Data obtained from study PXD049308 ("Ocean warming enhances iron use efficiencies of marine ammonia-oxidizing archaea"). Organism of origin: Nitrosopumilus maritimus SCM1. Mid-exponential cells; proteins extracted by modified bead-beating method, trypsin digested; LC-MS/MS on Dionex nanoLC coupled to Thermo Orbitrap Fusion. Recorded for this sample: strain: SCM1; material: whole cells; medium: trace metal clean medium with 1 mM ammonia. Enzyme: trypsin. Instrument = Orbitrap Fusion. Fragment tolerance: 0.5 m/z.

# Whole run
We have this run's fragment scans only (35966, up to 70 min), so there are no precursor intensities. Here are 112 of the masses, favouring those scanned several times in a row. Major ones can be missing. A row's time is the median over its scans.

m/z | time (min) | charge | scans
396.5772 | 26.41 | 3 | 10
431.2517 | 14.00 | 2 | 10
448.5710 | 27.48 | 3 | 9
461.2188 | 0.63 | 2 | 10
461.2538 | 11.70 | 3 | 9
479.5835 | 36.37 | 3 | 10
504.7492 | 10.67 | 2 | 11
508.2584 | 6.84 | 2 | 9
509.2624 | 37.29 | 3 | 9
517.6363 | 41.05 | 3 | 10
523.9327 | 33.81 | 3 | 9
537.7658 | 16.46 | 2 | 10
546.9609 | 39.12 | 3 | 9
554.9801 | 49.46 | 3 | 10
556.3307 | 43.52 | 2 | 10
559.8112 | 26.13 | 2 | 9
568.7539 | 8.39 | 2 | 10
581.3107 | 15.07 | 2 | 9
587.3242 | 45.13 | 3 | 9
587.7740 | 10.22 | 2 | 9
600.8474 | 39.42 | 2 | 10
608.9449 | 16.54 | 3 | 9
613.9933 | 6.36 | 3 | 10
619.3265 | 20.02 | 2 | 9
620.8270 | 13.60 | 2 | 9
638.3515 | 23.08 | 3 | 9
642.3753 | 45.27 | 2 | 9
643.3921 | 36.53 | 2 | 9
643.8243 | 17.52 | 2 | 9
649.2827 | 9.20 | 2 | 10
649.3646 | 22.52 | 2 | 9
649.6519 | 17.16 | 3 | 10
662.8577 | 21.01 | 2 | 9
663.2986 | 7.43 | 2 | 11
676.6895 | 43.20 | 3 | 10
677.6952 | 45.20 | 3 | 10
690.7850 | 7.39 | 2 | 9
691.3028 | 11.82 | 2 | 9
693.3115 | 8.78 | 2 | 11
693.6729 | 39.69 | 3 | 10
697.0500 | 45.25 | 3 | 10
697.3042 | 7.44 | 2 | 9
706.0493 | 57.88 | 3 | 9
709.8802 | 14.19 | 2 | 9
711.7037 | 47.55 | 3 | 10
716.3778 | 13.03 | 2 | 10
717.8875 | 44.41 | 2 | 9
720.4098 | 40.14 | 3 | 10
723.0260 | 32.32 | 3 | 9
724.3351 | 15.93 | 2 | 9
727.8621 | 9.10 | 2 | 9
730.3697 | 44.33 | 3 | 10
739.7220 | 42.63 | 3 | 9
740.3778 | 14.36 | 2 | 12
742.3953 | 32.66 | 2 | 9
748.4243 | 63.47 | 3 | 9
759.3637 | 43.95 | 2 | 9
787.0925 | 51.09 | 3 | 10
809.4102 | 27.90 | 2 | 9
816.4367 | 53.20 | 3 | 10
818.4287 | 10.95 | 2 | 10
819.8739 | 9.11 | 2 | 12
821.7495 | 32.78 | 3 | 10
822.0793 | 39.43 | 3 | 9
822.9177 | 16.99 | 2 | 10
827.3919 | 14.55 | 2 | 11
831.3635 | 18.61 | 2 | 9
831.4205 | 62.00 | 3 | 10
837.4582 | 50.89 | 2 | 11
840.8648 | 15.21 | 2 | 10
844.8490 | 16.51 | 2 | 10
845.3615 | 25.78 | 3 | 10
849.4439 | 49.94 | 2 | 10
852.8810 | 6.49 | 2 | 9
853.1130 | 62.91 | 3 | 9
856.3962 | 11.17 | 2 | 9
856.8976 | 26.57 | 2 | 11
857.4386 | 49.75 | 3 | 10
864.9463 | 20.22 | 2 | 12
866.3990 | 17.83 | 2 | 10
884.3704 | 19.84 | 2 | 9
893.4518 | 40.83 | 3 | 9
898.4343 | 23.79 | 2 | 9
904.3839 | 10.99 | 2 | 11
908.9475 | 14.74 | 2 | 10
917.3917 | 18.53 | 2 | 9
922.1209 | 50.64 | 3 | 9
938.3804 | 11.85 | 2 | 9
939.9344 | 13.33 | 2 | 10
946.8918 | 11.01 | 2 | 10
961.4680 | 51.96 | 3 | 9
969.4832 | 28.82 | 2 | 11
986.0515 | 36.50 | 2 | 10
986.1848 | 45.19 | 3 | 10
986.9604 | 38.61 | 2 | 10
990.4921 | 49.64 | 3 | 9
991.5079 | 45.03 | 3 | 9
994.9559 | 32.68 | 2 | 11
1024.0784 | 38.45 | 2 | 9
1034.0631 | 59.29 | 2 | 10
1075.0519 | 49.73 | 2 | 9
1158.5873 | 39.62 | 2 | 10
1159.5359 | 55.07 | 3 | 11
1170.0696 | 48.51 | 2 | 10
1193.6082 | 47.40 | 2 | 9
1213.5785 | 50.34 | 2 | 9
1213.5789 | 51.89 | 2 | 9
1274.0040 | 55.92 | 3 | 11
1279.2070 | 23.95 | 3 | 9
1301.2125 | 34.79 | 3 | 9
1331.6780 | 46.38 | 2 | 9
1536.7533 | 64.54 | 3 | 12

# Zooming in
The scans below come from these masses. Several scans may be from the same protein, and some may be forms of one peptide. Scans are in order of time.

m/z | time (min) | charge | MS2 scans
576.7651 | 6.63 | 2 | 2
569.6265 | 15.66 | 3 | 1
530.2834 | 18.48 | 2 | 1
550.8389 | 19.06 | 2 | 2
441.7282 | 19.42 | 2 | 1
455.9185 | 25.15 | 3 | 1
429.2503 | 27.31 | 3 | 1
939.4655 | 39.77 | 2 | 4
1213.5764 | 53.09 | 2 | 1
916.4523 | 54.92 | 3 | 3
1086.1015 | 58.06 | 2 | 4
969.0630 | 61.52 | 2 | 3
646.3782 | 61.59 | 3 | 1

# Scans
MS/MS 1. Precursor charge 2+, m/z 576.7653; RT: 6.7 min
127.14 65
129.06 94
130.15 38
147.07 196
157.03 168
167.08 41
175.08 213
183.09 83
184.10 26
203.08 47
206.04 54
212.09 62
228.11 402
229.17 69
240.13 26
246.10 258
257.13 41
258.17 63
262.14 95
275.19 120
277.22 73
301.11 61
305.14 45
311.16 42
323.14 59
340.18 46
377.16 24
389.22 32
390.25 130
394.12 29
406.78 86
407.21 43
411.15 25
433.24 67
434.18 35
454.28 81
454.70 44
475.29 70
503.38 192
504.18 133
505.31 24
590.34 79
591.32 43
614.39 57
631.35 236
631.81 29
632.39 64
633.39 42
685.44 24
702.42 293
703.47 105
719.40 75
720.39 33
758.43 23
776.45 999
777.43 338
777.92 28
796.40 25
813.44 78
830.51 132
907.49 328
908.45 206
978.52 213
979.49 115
Top candidate: SSAMGEDSIQK
Conf.: confident, 99%
Source protein: PEP-utilising enzyme mobile domain-containing protein (Nmar_0660, A9A3C7)
Fragment assignments: 129.06 y1-H2O, 147.07 a2 or y1, 157.03 b2-H2O, 175.08 b2, 228.11 b3-H2O, 246.10 b3, 257.13 y2-H2O, 258.17 y2-NH3, 275.19 y2, 377.16 b4, 434.18 b5, 454.28 y8 2+, 475.29 y4, 590.34 y5, 702.42 y6-NH3, 703.47 y6-NH3 M+1, 719.40 y6, 720.39 y6 M+1, 758.43 y7-H2O, 776.45 y7, 777.43 y7 M+1, 907.49 y8, 908.45 y8 M+1, 978.52 y9, 979.49 y9 M+1

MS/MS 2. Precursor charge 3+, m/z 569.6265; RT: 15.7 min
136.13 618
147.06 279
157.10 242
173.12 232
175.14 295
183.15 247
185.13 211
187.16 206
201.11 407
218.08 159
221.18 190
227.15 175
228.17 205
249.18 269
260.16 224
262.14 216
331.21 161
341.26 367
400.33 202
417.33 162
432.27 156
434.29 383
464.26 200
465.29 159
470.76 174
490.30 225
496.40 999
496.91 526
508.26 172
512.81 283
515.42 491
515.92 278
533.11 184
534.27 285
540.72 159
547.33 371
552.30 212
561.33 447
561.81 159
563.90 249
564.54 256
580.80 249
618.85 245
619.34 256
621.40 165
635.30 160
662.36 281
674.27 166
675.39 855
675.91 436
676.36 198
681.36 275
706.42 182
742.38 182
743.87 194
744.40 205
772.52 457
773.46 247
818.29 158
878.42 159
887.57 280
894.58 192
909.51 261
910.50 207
Top candidate: YGHLRPGTYDITASR
Conf.: confident, 99%
Source protein: PEP-utilising enzyme mobile domain-containing protein (Nmar_0660, A9A3C7)
Fragment assignments: 136.13 imm(Y), 157.10 y1-H2O, 175.14 y1, 221.18 b2, 262.14 y2, 434.29 y4, 496.40 y13 3+, 515.42 y14 3+, 540.72 y10 2+, 547.33 y5, 563.90 precursor-H2O 3+, 580.80 b10 2+, 618.85 y11 2+, 662.36 y6, 675.39 y12 2+, 706.42 b6-H2O, 743.87 y13 2+, 772.52 y14 2+

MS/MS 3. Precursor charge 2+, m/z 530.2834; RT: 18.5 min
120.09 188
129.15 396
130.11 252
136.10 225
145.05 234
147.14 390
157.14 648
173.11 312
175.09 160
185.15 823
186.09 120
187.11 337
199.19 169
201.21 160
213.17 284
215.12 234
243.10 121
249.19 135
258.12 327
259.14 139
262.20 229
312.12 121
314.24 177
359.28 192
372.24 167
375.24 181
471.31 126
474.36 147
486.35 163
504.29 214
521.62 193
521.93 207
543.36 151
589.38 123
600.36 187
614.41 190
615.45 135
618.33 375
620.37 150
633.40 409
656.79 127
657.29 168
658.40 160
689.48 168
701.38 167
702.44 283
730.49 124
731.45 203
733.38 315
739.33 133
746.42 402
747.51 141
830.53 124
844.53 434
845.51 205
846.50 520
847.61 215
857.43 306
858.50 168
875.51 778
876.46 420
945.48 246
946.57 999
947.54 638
Top candidate: IAELEEIDK
Conf.: confident, 99%
Source protein: Histidine kinase (Nmar_0920, A9A2A5)
Fragment assignments: 129.15 y1-H2O, 147.14 y1, 157.14 a2, 185.15 b2, 262.20 y2, 314.24 b3, 375.24 y3, 486.35 y4-H2O, 504.29 y4, 521.62 precursor-H2O 2+, 633.40 y5, 746.42 y6, 747.51 y6 M+1, 875.51 y7, 876.46 y7 M+1, 946.57 y8, 947.54 y8 M+1

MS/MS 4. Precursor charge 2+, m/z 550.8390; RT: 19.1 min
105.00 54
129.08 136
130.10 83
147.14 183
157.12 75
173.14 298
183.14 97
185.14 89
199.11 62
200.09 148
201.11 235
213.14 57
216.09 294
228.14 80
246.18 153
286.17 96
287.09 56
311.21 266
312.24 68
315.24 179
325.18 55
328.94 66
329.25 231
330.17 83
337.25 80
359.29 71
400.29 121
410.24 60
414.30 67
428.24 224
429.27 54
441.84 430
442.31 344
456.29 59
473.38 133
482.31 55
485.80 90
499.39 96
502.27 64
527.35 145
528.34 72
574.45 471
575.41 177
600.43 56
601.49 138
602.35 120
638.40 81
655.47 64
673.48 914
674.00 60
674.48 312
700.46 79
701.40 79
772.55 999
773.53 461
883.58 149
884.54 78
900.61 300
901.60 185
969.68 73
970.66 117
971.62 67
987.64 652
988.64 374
Top candidate: ISQVVTNIVK
Conf.: confident, 99%
Source protein: Histidine kinase (Nmar_0920, A9A2A5)
Fragment assignments: 129.08 y1-H2O, 147.14 y1, 173.14 a2, 183.14 b2-H2O, 201.11 b2, 228.14 y2-H2O, 246.18 y2, 311.21 b3-H2O, 329.25 b3, 337.25 y6 2+, 359.29 y3, 400.29 a4, 410.24 b4-H2O, 428.24 b4, 429.27 b4 M+1, 441.84 y8-H2O 2+, 456.29 y4-NH3, 473.38 y4, 499.39 a5, 527.35 b5, 574.45 y5, 575.41 y5 M+1, 600.43 a6, 655.47 y6-H2O, 673.48 y6, 772.55 y7, 773.53 y7 M+1, 883.58 y8-NH3, 884.54 y8-NH3 M+1, 900.61 y8, 901.60 y8 M+1, 969.68 y9-H2O, 970.66 y9-NH3, 971.62 y9-NH3 M+1, 987.64 y9, 988.64 y9 M+1

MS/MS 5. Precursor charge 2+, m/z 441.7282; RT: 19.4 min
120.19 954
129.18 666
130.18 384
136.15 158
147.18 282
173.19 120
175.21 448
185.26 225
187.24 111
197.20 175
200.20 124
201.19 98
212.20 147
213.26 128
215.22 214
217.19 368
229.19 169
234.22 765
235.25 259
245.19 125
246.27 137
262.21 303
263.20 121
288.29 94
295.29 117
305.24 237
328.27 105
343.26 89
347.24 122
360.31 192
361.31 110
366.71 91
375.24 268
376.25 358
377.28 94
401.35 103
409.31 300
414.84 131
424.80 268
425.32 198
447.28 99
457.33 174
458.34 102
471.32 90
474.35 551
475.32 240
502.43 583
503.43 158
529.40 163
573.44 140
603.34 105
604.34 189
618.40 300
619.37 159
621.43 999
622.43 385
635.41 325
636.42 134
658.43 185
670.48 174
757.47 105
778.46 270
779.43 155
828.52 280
Top candidate: NFFNNVK
Conf.: confident, 99%
Source protein: PEP-utilising enzyme mobile domain-containing protein (Nmar_0660, A9A3C7)
Fragment assignments: 120.19 imm(F), 129.18 y1-H2O, 147.18 y1, 229.19 y2-NH3, 234.22 a2, 245.19 b2-NH3, 246.27 y2, 262.21 b2, 343.26 y3-NH3, 360.31 y3, 409.31 b3, 457.33 y4-NH3, 474.35 y4, 475.32 y4 M+1, 604.34 y5-NH3, 621.43 y5, 622.43 y5 M+1

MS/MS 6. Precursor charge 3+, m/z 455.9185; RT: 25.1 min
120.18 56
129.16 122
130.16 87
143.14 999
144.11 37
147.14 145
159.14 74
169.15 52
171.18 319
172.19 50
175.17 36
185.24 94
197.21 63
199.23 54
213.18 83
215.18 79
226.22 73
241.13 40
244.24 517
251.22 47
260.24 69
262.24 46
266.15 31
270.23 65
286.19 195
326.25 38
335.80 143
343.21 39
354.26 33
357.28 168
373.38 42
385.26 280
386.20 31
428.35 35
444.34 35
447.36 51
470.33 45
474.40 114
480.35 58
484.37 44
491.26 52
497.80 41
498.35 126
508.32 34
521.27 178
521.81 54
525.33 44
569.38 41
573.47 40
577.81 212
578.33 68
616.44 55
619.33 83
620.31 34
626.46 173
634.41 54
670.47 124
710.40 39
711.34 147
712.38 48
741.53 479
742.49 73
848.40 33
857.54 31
Top candidate: EEIHQIDQLLK
Conf.: probable, 90%
Source protein: PEP-utilising enzyme mobile domain-containing protein (Nmar_0660, A9A3C7)
Fragment assignments: 129.16 y1-H2O, 147.14 y1, 241.13 b2-H2O, 260.24 y2, 373.38 y3, 491.26 b4-H2O, 616.44 y5, 619.33 y10 2+ or b5-H2O, 857.54 y7

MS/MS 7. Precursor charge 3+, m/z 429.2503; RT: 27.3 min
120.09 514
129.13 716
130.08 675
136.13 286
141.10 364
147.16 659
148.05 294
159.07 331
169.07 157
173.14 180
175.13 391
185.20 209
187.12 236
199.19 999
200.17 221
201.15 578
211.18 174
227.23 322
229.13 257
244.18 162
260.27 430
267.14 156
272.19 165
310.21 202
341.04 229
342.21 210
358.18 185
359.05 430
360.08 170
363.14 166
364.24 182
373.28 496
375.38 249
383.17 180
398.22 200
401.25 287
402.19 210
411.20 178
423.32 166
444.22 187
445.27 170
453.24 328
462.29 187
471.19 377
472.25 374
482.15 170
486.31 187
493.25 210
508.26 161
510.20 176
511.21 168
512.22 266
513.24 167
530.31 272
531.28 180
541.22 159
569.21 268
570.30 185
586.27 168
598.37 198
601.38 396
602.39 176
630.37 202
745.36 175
Top candidate: KEDVNVDILLK
Conf.: confident, 99%
Source protein: Histidine kinase (Nmar_0920, A9A2A5)
Fragment assignments: 129.13 y1-H2O, 147.16 y1, 187.12 b3 2+ or y3 2+, 260.27 y2, 373.28 y3, 444.22 a4, 486.31 y4, 586.27 b5, 601.38 y5, 602.39 y5 M+1

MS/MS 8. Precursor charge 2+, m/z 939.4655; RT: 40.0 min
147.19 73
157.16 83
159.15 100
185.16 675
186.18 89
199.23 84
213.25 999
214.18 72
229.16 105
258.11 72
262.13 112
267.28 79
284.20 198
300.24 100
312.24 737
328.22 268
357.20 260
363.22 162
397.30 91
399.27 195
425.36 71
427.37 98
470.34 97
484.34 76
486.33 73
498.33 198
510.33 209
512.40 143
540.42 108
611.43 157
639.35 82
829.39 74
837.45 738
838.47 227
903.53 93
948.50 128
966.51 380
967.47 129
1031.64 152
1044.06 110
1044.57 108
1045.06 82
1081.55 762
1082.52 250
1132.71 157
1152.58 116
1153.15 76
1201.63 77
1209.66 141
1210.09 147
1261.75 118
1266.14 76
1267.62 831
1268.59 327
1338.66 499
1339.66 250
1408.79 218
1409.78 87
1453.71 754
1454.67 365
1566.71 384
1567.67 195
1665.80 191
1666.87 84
Top candidate: IVVLDAWDEPTEFSEK
Conf.: confident, 99%
Source protein: Histidine kinase (Nmar_0920, A9A2A5)
Fragment assignments: 147.19 y1, 159.15 imm(W), 185.16 a2, 213.25 b2, 258.11 y2-H2O, 284.20 a3, 312.24 b3, 363.22 y3, 397.30 a4, 425.36 b4, 510.33 y4, 512.40 a5, 540.42 b5, 611.43 b6, 639.35 y5, 837.45 y7, 838.47 y7 M+1, 948.50 y8-H2O, 966.51 y8, 967.47 y8 M+1, 1081.55 y9, 1082.52 y9 M+1, 1267.62 y10, 1268.59 y10 M+1, 1338.66 y11, 1339.66 y11 M+1, 1453.71 y12, 1454.67 y12 M+1, 1566.71 y13, 1567.67 y13 M+1, 1665.80 y14, 1666.87 y14 M+1

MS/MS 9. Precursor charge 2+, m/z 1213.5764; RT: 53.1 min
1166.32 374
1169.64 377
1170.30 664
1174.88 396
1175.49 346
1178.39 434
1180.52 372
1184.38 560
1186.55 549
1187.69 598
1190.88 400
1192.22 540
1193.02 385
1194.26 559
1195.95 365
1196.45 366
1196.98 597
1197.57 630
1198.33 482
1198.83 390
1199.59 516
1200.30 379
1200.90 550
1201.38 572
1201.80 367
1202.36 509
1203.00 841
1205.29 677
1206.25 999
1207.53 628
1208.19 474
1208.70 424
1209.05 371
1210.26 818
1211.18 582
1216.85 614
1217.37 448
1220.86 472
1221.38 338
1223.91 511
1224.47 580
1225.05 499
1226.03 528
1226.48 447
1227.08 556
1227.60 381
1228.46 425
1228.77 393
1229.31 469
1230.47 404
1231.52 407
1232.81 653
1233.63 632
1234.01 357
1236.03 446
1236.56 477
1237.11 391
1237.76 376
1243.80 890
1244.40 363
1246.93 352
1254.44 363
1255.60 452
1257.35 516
Top candidate: unidentified

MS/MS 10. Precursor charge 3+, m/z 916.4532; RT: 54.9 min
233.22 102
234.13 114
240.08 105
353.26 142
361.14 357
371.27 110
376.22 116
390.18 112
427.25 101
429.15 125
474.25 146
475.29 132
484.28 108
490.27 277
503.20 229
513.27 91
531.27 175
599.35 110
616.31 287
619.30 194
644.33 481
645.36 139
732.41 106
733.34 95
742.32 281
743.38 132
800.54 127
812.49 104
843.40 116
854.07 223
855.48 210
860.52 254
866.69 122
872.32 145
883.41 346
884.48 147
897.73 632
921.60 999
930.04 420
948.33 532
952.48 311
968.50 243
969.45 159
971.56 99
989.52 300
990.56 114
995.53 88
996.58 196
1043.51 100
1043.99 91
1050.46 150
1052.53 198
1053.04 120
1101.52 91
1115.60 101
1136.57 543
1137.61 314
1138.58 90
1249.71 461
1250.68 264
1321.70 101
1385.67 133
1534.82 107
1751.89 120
Top candidate: C[Carbamidomethyl]AELGLPAAIGC[Carbamidomethyl]GDILFEQLENTQK
Conf.: confident, 99%
Source protein: PEP-utilising enzyme mobile domain-containing protein (Nmar_0660, A9A3C7)
Fragment assignments: 361.14 b3, 371.27 b7 2+, 376.22 y3, 474.25 b4, 490.27 y4, 513.27 b5-H2O, 531.27 b5, 616.31 a6, 619.30 y5, 644.33 b6, 645.36 b6 M+1, 732.41 y6, 812.49 b8, 843.40 y7-NH3, 855.48 a9, 860.52 y7, 883.41 b9, 884.48 b9 M+1, 968.50 y17 2+, 971.56 y8-H2O, 989.52 y8, 990.56 y8 M+1, 996.58 b10, 1043.51 y19-H2O 2+, 1052.53 y19 2+, 1136.57 y9, 1249.71 y10, 1250.68 y10 M+1, 1385.67 b14, 1534.82 y13, 1751.89 y15

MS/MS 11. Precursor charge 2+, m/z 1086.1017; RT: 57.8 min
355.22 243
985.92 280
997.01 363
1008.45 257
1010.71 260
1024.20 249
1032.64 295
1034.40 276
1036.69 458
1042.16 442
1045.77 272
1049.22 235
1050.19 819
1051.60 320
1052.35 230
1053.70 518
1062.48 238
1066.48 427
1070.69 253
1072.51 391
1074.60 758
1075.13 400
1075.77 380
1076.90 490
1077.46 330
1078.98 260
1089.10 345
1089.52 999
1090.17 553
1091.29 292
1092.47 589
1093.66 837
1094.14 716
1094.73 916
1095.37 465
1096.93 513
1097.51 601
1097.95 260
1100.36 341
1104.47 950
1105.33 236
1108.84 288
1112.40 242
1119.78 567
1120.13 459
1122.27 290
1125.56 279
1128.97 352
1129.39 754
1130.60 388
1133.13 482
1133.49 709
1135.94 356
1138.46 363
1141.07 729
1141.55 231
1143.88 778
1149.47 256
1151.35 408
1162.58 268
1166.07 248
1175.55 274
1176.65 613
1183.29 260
Top candidate: QILVNSNQVTALLSDLSDIK
Conf.: possible, 60%
Source protein: Histidine kinase (Nmar_0920, A9A2A5), if the peptide is right
Fragment assignments: 355.22 b3, 1074.60 y10, 1076.90 precursor-H2O 2+, 1097.51 b10, 1175.55 y11

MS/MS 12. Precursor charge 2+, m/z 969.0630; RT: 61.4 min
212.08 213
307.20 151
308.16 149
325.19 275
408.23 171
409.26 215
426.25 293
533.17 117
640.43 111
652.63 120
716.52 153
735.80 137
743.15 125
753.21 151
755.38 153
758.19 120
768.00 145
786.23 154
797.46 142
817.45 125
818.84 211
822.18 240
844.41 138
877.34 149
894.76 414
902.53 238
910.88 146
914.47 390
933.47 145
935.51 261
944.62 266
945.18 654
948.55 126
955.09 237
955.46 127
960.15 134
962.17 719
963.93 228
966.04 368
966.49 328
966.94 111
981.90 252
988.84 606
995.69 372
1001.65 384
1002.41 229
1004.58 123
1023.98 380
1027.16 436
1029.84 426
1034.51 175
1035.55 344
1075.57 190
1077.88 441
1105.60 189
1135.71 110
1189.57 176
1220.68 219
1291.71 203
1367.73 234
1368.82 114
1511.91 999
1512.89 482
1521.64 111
Top candidate: NPLTPIILAC[Carbamidomethyl]QLLLTEK
Conf.: probable, 90%
Source protein: Histidine kinase (Nmar_0920, A9A2A5)
Fragment assignments: 212.08 b2, 307.20 b3-H2O, 325.19 b3, 408.23 b4-H2O, 409.26 b4-NH3, 426.25 b4, 716.52 y6, 844.41 y7, 933.47 b9, 960.15 precursor-H2O 2+, 1004.58 y8, 1075.57 y9, 1511.91 y13, 1512.89 y13 M+1

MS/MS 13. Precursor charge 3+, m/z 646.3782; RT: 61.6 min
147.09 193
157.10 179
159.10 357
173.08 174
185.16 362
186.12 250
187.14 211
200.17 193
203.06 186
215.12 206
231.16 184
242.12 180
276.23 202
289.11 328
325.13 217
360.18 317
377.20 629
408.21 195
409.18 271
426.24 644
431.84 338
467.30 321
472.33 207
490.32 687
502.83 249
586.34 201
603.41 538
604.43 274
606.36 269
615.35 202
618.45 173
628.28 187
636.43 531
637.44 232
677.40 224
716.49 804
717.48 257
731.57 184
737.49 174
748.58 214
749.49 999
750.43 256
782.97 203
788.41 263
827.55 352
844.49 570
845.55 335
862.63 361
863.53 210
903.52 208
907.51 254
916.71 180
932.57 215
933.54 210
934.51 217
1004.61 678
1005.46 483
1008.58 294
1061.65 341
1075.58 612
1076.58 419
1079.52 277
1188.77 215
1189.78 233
Same neutral mass as scan 12, at another charge and at about the same time. Recurring here: scan 12's b3, b4, y6, y7, y8 and y9.
Top candidate: NPLTPIILAC[Carbamidomethyl]QLLLTEK
Conf.: confident, 99%
Source protein: Histidine kinase (Nmar_0920, A9A2A5)
Fragment assignments: 147.09 y1, 276.23 y2, 325.13 b3, 360.18 y3-NH3, 377.20 y3, 408.21 b4-H2O, 409.18 b4-NH3, 426.24 b4, 431.84 b8 2+, 467.30 b9 2+, 472.33 y4-H2O, 490.32 y4, 502.83 y8 2+, 603.41 y5, 604.43 y5 M+1, 618.45 b6-H2O, 636.43 b6, 637.44 b6 M+1, 716.49 y6, 717.48 y6 M+1, 731.57 b7-H2O, 749.49 b7, 750.43 b7 M+1, 827.55 y7-NH3, 844.49 y7, 845.55 y7 M+1, 862.63 b8, 1004.61 y8, 1005.46 y8 M+1, 1075.58 y9, 1076.58 y9 M+1, 1188.77 y10

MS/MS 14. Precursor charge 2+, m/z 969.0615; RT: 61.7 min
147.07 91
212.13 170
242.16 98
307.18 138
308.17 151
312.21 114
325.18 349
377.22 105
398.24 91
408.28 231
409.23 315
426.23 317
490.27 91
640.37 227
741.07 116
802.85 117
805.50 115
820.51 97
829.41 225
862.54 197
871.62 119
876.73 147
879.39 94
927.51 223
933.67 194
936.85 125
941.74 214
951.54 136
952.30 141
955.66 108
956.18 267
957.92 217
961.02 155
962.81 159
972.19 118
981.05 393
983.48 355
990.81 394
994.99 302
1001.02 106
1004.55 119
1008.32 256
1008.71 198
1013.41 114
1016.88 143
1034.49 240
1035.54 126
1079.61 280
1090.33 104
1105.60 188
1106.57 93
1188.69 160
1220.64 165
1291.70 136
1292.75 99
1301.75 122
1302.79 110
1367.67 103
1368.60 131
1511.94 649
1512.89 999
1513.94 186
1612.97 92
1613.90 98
The same precursor as scan 12 and at about the same time. Recurring here: that scan's b2, b3, b4, b9, y8 and y13.
Top candidate: NPLTPIILAC[Carbamidomethyl]QLLLTEK
Conf.: confident, 99%
Source protein: Histidine kinase (Nmar_0920, A9A2A5)
Fragment assignments: 147.07 y1, 212.13 b2, 307.18 b3-H2O, 308.17 b3-NH3, 325.18 b3, 377.22 y3, 398.24 a4, 408.28 b4-H2O, 409.23 b4-NH3, 426.23 b4, 490.27 y4, 862.54 b8, 933.67 b9, 1004.55 y8, 1188.69 y10, 1301.75 y11, 1302.79 y11 M+1, 1511.94 y13, 1612.97 y14, 1613.90 y14 M+1

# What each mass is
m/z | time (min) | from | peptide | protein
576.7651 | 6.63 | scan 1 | SSAMGEDSIQK | PEP-utilising enzyme mobile domain-containing protein (A9A3C7)
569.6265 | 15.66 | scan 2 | YGHLRPGTYDITASR | PEP-utilising enzyme mobile domain-containing protein (A9A3C7)
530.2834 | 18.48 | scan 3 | IAELEEIDK | Histidine kinase (A9A2A5)
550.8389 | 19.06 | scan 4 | ISQVVTNIVK | Histidine kinase (A9A2A5)
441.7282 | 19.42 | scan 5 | NFFNNVK | PEP-utilising enzyme mobile domain-containing protein (A9A3C7)
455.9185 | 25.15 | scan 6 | EEIHQIDQLLK | PEP-utilising enzyme mobile domain-containing protein (A9A3C7)
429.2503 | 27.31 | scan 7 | KEDVNVDILLK | Histidine kinase (A9A2A5)
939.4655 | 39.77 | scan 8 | IVVLDAWDEPTEFSEK | Histidine kinase (A9A2A5)
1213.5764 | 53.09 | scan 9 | unassigned | -
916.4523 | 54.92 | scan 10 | C[Carbamidomethyl]AELGLPAAIGC[Carbamidomethyl]GDILFEQLENTQK | PEP-utilising enzyme mobile domain-containing protein (A9A3C7)
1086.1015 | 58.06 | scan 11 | QILVNSNQVTALLSDLSDIK (uncertain) | Histidine kinase (A9A2A5), if the peptide is right
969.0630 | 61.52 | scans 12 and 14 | NPLTPIILAC[Carbamidomethyl]QLLLTEK | Histidine kinase (A9A2A5)
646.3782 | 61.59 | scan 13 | NPLTPIILAC[Carbamidomethyl]QLLLTEK | Histidine kinase (A9A2A5)

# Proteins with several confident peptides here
- Scans 1, 2, 5, 6 and 10: 5 peptides of PEP-utilising enzyme mobile domain-containing protein (Nmar_0660, A9A3C7). These scans cover residues 68-78, 394-404, 530-544, 550-556 and 756-780 of its 815 residues.
- Scans 3, 4, 7, 8, 12, 13 and 14: 5 peptides of Histidine kinase (Nmar_0920, A9A2A5). These scans cover residues 209-224, 272-280, 295-311, 355-365 and 399-408 of its 505 residues. Scan 11 may belong here too.